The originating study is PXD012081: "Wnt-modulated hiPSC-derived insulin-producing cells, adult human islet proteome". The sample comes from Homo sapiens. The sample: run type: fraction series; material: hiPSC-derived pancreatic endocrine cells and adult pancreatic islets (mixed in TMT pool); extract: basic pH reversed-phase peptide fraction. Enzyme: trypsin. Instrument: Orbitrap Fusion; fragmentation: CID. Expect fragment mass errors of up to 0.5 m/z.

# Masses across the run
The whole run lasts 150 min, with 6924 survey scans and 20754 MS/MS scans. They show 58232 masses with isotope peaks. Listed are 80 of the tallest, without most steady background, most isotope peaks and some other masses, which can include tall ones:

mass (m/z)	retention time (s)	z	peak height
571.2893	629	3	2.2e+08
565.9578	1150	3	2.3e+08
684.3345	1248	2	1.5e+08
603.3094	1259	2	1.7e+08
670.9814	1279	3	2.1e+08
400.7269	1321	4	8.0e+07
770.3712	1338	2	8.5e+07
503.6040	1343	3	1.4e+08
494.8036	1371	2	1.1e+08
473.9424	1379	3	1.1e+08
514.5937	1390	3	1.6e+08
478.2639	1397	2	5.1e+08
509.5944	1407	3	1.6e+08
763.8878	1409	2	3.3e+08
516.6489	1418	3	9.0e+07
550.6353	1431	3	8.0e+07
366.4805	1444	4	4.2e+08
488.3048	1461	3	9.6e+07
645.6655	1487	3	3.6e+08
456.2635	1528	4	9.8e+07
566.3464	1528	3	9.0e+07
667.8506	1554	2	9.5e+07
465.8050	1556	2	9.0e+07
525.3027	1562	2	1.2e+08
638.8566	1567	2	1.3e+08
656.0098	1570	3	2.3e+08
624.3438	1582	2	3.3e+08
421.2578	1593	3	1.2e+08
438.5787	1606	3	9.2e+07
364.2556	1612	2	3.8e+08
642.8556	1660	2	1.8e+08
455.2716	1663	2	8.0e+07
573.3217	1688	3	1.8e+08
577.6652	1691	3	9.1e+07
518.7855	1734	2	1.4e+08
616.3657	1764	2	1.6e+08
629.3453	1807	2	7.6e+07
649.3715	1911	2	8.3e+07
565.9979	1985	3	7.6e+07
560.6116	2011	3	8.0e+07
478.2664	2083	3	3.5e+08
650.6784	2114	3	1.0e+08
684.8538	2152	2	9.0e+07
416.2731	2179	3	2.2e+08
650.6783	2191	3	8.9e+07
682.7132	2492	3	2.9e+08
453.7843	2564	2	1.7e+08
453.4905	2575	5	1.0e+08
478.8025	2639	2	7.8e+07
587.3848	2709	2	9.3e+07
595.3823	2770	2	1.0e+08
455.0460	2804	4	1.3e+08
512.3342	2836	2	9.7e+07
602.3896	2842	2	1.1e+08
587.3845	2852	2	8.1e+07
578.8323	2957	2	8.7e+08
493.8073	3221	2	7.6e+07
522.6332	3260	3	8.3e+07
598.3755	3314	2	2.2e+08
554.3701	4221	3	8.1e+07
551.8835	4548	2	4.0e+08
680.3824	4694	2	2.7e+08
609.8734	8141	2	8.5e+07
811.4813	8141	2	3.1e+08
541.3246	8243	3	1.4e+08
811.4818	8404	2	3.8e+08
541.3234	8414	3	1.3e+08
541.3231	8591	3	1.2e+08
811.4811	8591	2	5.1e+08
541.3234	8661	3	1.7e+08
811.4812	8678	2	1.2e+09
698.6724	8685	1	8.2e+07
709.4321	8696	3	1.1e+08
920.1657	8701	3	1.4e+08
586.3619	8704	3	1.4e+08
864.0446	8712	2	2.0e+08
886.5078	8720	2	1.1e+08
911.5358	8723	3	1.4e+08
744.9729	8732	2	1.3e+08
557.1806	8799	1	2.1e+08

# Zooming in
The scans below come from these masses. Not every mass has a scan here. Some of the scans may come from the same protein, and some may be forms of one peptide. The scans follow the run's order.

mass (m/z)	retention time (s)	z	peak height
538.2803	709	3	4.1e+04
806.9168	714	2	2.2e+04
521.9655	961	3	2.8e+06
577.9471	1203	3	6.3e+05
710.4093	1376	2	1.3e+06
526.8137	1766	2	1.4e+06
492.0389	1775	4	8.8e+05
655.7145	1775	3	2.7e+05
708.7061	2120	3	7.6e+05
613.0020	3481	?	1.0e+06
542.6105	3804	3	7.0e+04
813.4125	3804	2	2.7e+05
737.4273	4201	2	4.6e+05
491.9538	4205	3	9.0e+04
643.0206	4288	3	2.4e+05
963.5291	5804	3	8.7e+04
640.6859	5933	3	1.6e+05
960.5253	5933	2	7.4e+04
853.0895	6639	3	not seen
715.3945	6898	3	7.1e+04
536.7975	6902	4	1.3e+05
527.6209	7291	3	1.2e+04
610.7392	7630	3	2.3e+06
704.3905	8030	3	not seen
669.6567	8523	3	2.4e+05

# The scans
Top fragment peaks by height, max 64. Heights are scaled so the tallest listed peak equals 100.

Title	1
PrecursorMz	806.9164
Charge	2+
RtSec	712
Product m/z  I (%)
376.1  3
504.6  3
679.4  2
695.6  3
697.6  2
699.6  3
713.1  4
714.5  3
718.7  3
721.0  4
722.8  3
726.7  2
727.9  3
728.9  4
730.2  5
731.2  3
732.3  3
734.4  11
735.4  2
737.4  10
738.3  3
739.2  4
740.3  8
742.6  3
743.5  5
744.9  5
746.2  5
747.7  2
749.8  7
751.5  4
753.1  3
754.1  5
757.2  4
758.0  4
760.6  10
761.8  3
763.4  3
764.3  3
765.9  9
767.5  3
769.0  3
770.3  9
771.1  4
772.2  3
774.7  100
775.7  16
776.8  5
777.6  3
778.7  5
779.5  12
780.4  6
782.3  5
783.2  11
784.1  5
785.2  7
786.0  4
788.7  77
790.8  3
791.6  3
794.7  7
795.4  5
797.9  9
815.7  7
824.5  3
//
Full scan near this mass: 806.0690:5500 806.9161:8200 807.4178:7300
First choice: [+229.1629]-SM[+15.9949]SQAETEGAK[+229.1629], 0.90
Peak assignments: [(734.4, "y5"), (679.4, "b4"), (797.9, "precursor-18^2"), (735.4, "y5 iso1")]

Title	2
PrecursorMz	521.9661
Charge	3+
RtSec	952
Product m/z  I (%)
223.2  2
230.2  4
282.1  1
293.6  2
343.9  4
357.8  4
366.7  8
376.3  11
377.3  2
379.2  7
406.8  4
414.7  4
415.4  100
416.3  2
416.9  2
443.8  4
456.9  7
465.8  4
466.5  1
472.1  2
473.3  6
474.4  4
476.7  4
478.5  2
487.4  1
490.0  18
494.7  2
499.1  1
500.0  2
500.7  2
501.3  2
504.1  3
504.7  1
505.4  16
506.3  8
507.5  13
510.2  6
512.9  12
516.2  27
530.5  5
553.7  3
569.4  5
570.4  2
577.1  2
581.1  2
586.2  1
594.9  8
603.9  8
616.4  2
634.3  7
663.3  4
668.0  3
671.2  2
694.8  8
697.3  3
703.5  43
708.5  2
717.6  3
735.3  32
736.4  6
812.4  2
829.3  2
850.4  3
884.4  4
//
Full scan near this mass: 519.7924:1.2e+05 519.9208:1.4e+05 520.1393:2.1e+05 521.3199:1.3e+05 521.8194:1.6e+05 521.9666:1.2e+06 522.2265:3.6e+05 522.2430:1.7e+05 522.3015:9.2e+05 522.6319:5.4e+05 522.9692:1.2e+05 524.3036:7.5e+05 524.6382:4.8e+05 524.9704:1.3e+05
First choice: [+229.1629]-RSLQDTEEK[+229.1629], 0.90
Peak assignments: [(376.3, "y1 +K[+229.1629]"), (505.4, "y2 +E"), (634.3, "y3 +E"), (735.3, "y4 +T"), (850.4, "y5 +D"), (490.0, "y6^2 +Q"), (473.3, "b2 +[+229.1629]-RS"), (357.8, "b4^2 +LQ"), (415.4, "b5^2 +D"), (465.8, "b6^2 +T"), (530.5, "b7^2 +E"), (594.9, "b8^2 +E"), (569.4, "b3-17"), (516.2, "precursor-18^3"), (377.3, "y1 iso1"), (570.4, "b3-17 iso1"), (736.4, "y4 iso1")]

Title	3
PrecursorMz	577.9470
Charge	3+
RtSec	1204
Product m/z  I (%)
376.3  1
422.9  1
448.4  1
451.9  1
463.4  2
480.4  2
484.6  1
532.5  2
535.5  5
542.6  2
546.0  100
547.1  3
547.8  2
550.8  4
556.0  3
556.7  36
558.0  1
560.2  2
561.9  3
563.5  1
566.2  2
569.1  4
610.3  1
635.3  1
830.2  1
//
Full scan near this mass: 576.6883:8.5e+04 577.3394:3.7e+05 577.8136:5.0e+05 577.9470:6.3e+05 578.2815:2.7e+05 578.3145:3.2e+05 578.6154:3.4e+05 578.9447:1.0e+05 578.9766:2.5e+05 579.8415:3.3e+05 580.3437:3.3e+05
First choice: [+229.1629]-DC[+57.0215]IM[+15.9949]HGYM[+15.9949]SK[+229.1629], 0.90
Peak assignments: [(480.4, "b6^2"), (561.9, "b7^2 +Y")]

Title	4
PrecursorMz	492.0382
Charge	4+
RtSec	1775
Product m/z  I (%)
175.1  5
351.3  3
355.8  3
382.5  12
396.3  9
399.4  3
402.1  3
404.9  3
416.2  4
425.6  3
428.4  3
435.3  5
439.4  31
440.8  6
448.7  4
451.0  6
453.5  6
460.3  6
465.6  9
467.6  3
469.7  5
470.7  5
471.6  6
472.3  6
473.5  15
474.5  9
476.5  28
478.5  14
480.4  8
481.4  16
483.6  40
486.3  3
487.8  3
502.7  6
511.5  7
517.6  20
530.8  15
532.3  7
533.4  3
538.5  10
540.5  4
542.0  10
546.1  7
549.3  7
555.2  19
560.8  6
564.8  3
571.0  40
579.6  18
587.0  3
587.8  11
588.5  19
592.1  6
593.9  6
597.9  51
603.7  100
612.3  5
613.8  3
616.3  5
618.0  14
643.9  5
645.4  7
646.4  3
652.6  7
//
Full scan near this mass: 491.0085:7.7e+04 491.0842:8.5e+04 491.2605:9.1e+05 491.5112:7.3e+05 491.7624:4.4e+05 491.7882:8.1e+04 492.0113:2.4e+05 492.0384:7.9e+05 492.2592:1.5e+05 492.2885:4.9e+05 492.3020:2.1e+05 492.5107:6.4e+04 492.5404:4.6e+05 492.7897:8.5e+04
First choice: [+229.1629]-RYLENGK[+229.1629]ETLQR, 0.99
Peak assignments: [(175.1, "y1 +R"), (416.2, "y3 +LQ"), (530.8, "y7^2"), (587.8, "y8^2 +N"), (549.3, "b2 +[+229.1629]-RY"), (396.3, "b4^2 +LE"), (483.6, "b8^3"), (555.2, "b10^3 +TL"), (597.9, "b11^3 +Q"), (517.6, "b9^3 or y4")]

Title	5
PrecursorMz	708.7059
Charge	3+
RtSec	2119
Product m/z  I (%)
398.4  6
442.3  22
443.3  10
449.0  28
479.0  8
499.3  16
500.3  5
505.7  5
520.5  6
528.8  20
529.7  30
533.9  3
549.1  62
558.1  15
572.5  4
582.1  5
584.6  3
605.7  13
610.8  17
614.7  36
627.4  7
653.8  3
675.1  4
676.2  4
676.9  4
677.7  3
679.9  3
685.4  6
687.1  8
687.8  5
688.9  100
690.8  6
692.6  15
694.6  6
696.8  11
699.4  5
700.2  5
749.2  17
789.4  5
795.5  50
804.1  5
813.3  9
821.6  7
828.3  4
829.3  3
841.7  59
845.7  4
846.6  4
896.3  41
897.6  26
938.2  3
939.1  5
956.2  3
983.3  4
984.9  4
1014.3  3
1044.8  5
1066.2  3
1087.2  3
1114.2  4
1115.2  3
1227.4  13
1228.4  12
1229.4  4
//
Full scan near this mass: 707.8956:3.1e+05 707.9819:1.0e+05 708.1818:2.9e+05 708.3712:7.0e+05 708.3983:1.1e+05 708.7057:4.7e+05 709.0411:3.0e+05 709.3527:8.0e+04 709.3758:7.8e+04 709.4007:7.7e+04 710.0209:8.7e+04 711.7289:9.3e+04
First choice: [+229.1629]-M[+15.9949]IPGVVDTGLFINM[+15.9949]AER, 0.90
Peak assignments: [(749.2, "y6"), (896.3, "y7 +F"), (449.0, "y7^2"), (533.9, "y9^2 +GL"), (529.7, "b8^2"), (558.1, "b9^2 +G"), (614.7, "b10^2 +L"), (549.1, "b9-18^2"), (605.7, "b10-18^2")]

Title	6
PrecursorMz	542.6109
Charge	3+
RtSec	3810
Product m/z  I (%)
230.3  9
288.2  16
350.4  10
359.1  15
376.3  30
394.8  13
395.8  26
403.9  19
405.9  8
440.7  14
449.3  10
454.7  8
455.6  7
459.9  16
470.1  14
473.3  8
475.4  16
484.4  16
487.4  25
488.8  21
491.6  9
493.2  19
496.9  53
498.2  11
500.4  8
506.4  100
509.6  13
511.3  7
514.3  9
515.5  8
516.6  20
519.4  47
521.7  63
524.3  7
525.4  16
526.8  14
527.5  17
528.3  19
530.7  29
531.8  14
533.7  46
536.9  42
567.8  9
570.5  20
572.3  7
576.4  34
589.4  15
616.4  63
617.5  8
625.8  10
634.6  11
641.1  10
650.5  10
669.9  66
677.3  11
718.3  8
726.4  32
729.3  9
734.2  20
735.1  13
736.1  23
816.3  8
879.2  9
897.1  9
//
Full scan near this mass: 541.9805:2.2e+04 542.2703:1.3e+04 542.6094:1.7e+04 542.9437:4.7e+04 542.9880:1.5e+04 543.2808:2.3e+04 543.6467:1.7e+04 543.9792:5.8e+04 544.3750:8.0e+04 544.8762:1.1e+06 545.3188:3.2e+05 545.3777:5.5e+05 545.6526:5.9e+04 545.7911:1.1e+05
First choice: [+229.1629]-QYEC[+57.0215]SLEQALR, 0.99
Peak assignments: [(288.2, "y2 +LR"), (359.1, "y3 +A"), (487.4, "y4 +Q"), (616.4, "y5 +E"), (729.3, "y6 +L"), (816.3, "y7 +S"), (488.8, "y8^2 +C[+57.0215]"), (650.5, "b3 +[+229.1629]-QYE"), (405.9, "b4^2 +C[+57.0215]"), (449.3, "b5^2 +S"), (570.5, "b7^2 +LE"), (669.9, "b9^2 +QA"), (726.4, "b10^2 +L"), (496.9, "b6-18^2"), (634.6, "b8^2 or y10^2"), (536.9, "precursor-18^3"), (617.5, "y5 iso1")]

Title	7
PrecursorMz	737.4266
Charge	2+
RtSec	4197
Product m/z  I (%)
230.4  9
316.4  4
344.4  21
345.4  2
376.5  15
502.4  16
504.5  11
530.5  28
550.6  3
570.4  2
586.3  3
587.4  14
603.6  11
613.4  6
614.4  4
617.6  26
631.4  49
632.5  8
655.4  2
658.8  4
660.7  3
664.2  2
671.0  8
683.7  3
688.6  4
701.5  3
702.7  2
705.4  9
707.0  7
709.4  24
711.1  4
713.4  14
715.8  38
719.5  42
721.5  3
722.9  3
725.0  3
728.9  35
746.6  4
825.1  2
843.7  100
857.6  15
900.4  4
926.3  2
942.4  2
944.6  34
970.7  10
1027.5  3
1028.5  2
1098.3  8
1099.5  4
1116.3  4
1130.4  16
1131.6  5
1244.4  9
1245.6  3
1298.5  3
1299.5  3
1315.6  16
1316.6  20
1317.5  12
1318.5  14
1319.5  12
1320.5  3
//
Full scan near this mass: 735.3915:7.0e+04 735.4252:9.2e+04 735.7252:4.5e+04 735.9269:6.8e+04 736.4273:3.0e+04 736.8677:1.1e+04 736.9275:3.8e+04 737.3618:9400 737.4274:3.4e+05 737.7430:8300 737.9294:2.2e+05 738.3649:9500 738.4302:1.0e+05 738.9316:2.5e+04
First choice: [+229.1629]-NWTPELQK[+229.1629], 0.99
Peak assignments: [(376.5, "y1 +K[+229.1629]"), (504.5, "y2 +Q"), (617.6, "y3 +L"), (746.6, "y4 +E"), (843.7, "y5 +P"), (944.6, "y6 +T"), (344.4, "b1 +[+229.1629]-N"), (530.5, "b2 +W"), (631.4, "b3 +T"), (857.6, "b5 +PE"), (970.7, "b6 +L"), (613.4, "b3-18"), (316.4, "a1"), (502.4, "a2"), (603.6, "a3"), (632.5, "b3 iso1")]

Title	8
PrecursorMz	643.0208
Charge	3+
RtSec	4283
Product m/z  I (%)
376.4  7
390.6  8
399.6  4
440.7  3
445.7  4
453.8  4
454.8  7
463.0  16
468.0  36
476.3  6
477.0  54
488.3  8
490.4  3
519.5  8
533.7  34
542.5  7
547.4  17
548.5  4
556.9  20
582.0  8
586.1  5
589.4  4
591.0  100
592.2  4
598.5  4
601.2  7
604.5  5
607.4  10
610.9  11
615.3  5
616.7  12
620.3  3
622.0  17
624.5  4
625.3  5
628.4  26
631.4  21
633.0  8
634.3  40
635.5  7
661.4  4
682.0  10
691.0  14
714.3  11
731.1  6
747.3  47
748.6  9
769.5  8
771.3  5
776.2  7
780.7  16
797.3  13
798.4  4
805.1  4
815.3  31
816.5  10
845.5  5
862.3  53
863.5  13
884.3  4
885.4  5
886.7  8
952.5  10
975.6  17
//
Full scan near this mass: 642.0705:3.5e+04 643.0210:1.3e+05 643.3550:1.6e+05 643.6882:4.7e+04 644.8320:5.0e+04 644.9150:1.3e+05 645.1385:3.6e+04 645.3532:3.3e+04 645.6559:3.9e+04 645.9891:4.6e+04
First choice: no reliable match

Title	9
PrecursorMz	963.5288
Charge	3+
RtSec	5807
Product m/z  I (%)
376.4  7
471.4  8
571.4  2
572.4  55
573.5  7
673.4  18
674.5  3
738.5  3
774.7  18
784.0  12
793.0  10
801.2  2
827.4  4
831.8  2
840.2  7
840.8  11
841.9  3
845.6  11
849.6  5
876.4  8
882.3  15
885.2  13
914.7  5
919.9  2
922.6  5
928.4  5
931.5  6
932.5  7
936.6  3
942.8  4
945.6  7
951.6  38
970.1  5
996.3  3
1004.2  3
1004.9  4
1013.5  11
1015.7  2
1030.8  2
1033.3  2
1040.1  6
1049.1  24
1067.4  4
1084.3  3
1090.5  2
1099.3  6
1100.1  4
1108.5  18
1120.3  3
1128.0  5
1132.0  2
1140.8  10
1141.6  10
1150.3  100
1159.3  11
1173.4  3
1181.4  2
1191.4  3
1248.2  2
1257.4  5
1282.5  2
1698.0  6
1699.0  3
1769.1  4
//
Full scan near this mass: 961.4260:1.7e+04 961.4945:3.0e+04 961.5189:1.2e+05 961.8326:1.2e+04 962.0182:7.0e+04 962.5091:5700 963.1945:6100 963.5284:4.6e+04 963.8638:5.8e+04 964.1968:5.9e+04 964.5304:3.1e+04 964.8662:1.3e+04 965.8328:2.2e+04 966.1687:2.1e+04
First choice: [+229.1629]-LQPGGSLNANTSNTIASTSATTPVK[+229.1629], 0.99
Peak assignments: [(376.4, "y1 +K[+229.1629]"), (572.4, "y3 +PV"), (673.4, "y4 +T"), (774.7, "y5 +T"), (845.6, "y6 +A"), (932.5, "y7 +S"), (1004.2, "y18^2"), (471.4, "b2 +[+229.1629]-LQ"), (882.3, "b7"), (1282.5, "b11"), (793.0, "b14^2 +SNT"), (1698.0, "b15 +I"), (849.6, "b15^2"), (1769.1, "b16 +A"), (885.2, "b16^2"), (1108.5, "b21^2"), (1159.3, "b22^2 +T"), (1257.4, "b24^2 +PV"), (1015.7, "y8-18"), (784.0, "b14-18^2"), (840.8, "b15-18^2"), (970.1, "b18-18^2"), (1013.5, "b19-18^2"), (1049.1, "b20-18^2"), (1150.3, "b22-18^2"), (1248.2, "b24-18^2"), (573.5, "y3 iso1"), (674.5, "y4 iso1"), (1699.0, "b15 iso1")]

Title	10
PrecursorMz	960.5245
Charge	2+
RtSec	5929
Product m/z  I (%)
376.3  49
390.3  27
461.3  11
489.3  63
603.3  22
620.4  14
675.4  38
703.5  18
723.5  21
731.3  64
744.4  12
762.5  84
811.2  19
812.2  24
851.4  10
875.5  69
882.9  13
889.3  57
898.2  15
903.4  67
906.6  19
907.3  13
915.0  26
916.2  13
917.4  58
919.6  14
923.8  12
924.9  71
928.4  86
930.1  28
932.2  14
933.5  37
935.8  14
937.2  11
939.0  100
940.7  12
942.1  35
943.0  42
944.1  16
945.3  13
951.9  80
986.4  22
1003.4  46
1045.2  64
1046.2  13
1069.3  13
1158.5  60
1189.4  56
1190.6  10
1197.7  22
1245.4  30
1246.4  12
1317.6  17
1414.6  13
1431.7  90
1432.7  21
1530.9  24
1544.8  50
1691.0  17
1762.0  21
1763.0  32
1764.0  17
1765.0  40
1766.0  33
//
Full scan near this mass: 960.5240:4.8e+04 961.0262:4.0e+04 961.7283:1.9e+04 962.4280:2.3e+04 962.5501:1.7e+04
First choice: [+229.1629]-C[+57.0215]VNQWQLSGELK[+229.1629], 0.99
Peak assignments: [(376.3, "y1 +K[+229.1629]"), (675.4, "y4 +GEL"), (762.5, "y5 +S"), (875.5, "y6 +L"), (1003.4, "y7 +Q"), (1189.4, "y8 +W"), (1317.6, "y9 +Q"), (1431.7, "y10 +N"), (1530.9, "y11 +V"), (390.3, "b1 +[+229.1629]-C[+57.0215]"), (603.3, "b3 +VN"), (731.3, "b4 +Q"), (917.4, "b5 +W"), (1045.2, "b6 +Q"), (1158.5, "b7 +L"), (1245.4, "b8 +S"), (1544.8, "b11 +GEL"), (744.4, "y5-18"), (461.3, "a2"), (489.3, "y2 or b2"), (1414.6, "b10-17 or y10-17"), (951.9, "precursor-18^2"), (1046.2, "b6 iso1"), (1246.4, "b8 iso1"), (1432.7, "y10 iso1")]

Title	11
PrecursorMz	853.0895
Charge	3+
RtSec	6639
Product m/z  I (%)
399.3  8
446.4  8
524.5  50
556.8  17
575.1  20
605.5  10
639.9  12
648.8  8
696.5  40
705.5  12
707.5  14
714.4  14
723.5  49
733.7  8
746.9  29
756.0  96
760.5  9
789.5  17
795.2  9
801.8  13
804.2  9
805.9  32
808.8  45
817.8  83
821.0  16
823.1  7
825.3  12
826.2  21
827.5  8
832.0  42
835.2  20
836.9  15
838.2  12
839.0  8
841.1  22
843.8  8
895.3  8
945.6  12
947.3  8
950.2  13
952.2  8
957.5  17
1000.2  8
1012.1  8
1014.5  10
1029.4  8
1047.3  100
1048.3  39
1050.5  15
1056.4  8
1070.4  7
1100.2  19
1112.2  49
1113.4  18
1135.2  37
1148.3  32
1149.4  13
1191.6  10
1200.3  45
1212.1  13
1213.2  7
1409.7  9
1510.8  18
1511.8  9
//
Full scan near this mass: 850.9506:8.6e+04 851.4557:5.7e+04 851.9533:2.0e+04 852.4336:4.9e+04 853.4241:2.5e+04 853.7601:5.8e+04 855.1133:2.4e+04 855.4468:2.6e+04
First choice: [+229.1629]-TTFGATSGC[+57.0215]PSLTPGSC[+57.0215]SLGTLR, 0.90
Peak assignments: [(805.9, "y7"), (950.2, "y9 +GS"), (1047.3, "y10 +P"), (524.5, "y10^2"), (1148.3, "y11 +T"), (575.1, "y11^2"), (723.5, "y14^2 +PSL"), (832.0, "y16^2 +GC[+57.0215]"), (895.3, "b7"), (952.2, "b8 +G"), (1112.2, "b9 +C[+57.0215]"), (648.8, "b11^2 +PS"), (705.5, "b12^2 +L"), (756.0, "b13^2 +T"), (804.2, "b14^2 +P"), (1000.2, "b18^2"), (1056.4, "b19^2 +L"), (1135.2, "b21^2 +GT"), (1029.4, "y10-18"), (947.3, "b17-18^2"), (1048.3, "y10 iso1"), (1149.4, "y11 iso1")]

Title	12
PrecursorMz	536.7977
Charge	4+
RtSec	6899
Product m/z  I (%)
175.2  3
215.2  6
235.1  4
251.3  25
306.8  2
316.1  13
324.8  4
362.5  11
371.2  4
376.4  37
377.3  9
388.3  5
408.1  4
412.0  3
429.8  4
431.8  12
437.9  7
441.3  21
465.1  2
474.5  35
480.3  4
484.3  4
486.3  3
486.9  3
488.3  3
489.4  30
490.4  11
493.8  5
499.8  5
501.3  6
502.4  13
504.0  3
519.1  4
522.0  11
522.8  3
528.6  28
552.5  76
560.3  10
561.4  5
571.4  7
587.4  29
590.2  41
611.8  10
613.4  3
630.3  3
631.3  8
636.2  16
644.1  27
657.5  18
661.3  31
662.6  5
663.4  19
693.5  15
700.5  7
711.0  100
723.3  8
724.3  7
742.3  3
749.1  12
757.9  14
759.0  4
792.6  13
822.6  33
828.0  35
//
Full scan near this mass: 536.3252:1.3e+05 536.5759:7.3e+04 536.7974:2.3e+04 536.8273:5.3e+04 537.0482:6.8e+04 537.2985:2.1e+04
First choice: [+229.1629]-RDFPEEVAIVEELGRR, 0.99
Peak assignments: [(175.2, "y1 +R"), (388.3, "y3 +GR"), (486.3, "y8^2"), (522.0, "y9^2 +A"), (571.4, "y10^2 +V"), (636.2, "y11^2 +E"), (700.5, "y12^2 +E"), (502.4, "b6^2"), (587.4, "b8^2 +VA"), (644.1, "b9^2 +I"), (693.5, "b10^2 +V"), (757.9, "b11^2 +E"), (657.5, "b15^3"), (613.4, "y5-17"), (631.3, "b3-17"), (251.3, "b2^2 or y4^2"), (749.1, "y13^2 or b11-18^2"), (822.6, "y14^2 or b12^2")]

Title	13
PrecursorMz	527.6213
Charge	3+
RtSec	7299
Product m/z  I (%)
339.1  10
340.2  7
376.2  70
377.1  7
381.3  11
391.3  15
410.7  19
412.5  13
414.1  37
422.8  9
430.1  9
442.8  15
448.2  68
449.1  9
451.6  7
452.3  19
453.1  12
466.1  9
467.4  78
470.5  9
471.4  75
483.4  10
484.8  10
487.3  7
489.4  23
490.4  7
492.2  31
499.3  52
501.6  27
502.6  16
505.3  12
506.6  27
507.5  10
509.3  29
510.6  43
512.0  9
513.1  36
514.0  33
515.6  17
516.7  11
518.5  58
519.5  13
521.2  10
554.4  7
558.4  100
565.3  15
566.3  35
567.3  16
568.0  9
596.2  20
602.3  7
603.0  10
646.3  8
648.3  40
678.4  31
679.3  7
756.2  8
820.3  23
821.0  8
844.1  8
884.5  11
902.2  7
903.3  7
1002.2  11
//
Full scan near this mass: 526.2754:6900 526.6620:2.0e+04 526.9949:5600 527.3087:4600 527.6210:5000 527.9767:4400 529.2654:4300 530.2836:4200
First choice: [+229.1629]-EFSNLISLGTDR, 0.90
Peak assignments: [(391.3, "y3 +TDR"), (448.2, "y4 +G"), (648.3, "y6 +SL"), (381.3, "y7^2 +I"), (820.3, "b5"), (467.4, "b6^2 +I"), (510.6, "b7^2 +S"), (596.2, "b9^2 +LG"), (646.3, "b10^2 +T"), (430.1, "y4-18"), (558.4, "b8-18^2"), (565.3, "a3"), (449.1, "y4 iso1")]

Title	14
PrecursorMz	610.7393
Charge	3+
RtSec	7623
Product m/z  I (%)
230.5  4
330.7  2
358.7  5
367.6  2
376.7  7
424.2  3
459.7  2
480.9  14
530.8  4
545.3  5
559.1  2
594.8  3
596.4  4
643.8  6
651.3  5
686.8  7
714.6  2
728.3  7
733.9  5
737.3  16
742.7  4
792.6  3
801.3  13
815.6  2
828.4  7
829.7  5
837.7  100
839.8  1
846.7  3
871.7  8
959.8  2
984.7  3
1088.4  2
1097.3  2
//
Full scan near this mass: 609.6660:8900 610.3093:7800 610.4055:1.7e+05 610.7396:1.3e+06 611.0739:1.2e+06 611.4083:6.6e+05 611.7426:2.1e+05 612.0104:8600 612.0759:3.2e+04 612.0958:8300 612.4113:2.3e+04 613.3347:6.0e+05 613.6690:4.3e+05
First choice: [+229.1629]-QTPSK[+229.1629]PK[+229.1629]K[+229.1629], 0.60 or anything else, 0.40
Peak assignments: [(376.7, "y1 +K[+229.1629]"), (733.9, "y2 +K[+229.1629]"), (367.6, "y2^2"), (594.8, "y4^2 +K[+229.1629]P"), (686.8, "y6^2 +PS"), (737.3, "y7^2 +T"), (459.7, "b2 +[+229.1629]-QT"), (643.8, "b4 +PS")]

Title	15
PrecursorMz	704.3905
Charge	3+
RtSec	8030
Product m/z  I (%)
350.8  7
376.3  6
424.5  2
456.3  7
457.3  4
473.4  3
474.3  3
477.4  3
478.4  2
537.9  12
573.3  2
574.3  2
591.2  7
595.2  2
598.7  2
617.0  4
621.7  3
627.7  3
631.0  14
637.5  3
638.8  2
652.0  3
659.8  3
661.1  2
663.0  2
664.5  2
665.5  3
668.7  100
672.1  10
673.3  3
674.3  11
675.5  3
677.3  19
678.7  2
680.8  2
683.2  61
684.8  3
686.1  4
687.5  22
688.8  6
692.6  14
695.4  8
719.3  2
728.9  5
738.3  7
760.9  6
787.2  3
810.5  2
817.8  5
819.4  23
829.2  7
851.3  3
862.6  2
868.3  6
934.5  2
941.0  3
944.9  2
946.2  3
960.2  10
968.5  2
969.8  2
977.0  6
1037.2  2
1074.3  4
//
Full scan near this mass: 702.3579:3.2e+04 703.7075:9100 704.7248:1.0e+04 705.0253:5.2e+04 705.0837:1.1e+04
First choice: [+229.1629]-RAQDFVQWLM[+15.9949]NTK[+229.1629], 0.99
Peak assignments: [(376.3, "y1 +K[+229.1629]"), (591.2, "y3 +NT"), (738.3, "y4 +M[+15.9949]"), (851.3, "y5 +L"), (537.9, "b7^2"), (631.0, "b8^2 +W"), (687.5, "b9^2 +L"), (760.9, "b10^2 +M[+15.9949]"), (683.2, "b4-17")]

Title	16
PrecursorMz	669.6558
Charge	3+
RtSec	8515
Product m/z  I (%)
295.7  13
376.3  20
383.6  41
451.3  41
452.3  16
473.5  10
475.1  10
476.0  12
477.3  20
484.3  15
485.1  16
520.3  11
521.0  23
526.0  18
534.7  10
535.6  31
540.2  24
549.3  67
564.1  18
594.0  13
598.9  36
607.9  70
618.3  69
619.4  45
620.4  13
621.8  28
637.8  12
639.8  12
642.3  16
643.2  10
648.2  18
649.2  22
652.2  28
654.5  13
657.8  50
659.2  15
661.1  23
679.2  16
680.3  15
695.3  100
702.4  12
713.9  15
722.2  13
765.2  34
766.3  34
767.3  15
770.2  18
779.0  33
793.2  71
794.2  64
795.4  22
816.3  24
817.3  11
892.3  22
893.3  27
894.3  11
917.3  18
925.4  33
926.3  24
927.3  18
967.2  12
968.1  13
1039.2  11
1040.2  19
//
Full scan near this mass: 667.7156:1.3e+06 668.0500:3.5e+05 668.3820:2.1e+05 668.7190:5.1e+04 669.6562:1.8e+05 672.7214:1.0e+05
First choice: [+229.1629]-FDIEM[+15.9949]SM[+15.9949]RGDIFER, 0.90
Peak assignments: [(451.3, "y3 +FER"), (679.2, "y5 +DI"), (520.3, "y8^2 +M[+15.9949]RG"), (722.2, "b10^2"), (779.0, "b11^2 +I"), (917.3, "b13^2 +FE"), (549.3, "b7-18^2"), (564.1, "y4 or y9^2"), (452.3, "y3 iso1")]

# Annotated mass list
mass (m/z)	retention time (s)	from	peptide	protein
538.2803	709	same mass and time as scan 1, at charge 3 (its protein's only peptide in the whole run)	[+229.1629]-SM[+15.9949]SQAETEGAK[+229.1629]	GCC2 (rests on one peptide)
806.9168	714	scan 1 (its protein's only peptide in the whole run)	[+229.1629]-SM[+15.9949]SQAETEGAK[+229.1629]	GCC2 (rests on one peptide)
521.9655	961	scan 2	[+229.1629]-RSLQDTEEK[+229.1629]	GCG
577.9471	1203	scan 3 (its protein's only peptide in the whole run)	[+229.1629]-DC[+57.0215]IM[+15.9949]HGYM[+15.9949]SK[+229.1629]	GRK2 (rests on one peptide)
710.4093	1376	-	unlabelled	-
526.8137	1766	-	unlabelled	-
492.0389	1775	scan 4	[+229.1629]-RYLENGK[+229.1629]ETLQR	HLA-A (or a close relative)
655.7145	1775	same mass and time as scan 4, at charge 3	[+229.1629]-RYLENGK[+229.1629]ETLQR	HLA-A (or a close relative)
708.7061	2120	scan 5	[+229.1629]-M[+15.9949]IPGVVDTGLFINM[+15.9949]AER	RPIA
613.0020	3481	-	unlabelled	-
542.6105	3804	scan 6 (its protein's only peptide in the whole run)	[+229.1629]-QYEC[+57.0215]SLEQALR	SSH3 (rests on one peptide)
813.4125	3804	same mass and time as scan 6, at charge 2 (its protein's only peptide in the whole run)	[+229.1629]-QYEC[+57.0215]SLEQALR	SSH3 (rests on one peptide)
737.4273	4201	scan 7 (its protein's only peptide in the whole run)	[+229.1629]-NWTPELQK[+229.1629]	CAPN7 (rests on one peptide)
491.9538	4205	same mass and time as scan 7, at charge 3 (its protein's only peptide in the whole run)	[+229.1629]-NWTPELQK[+229.1629]	CAPN7 (rests on one peptide)
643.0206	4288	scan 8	unlabelled	-
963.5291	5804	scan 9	[+229.1629]-LQPGGSLNANTSNTIASTSATTPVK[+229.1629]	SCEL
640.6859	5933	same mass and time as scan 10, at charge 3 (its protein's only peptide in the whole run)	[+229.1629]-C[+57.0215]VNQWQLSGELK[+229.1629]	THOC6 (rests on one peptide)
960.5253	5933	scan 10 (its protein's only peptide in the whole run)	[+229.1629]-C[+57.0215]VNQWQLSGELK[+229.1629]	THOC6 (rests on one peptide)
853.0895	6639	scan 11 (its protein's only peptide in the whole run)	[+229.1629]-TTFGATSGC[+57.0215]PSLTPGSC[+57.0215]SLGTLR	PHOX2B (rests on one peptide)
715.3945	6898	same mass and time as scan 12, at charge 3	[+229.1629]-RDFPEEVAIVEELGRR	GCG
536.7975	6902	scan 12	[+229.1629]-RDFPEEVAIVEELGRR	GCG
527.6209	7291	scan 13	[+229.1629]-EFSNLISLGTDR	PPFIA3
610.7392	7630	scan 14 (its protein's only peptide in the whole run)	[+229.1629]-QTPSK[+229.1629]PK[+229.1629]K[+229.1629] (uncertain)	DTL, if the peptide is right (rests on one peptide)
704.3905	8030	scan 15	[+229.1629]-RAQDFVQWLM[+15.9949]NTK[+229.1629]	GCG
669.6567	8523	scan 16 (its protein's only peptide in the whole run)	[+229.1629]-FDIEM[+15.9949]SM[+15.9949]RGDIFER	NLN (rests on one peptide)

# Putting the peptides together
- Scans 2, 12 and 15: 3 peptides of Pro-glucagon (GCG, P01275). These scans cover residues 21-29, 70-82 and 130-145 of its 180 residues.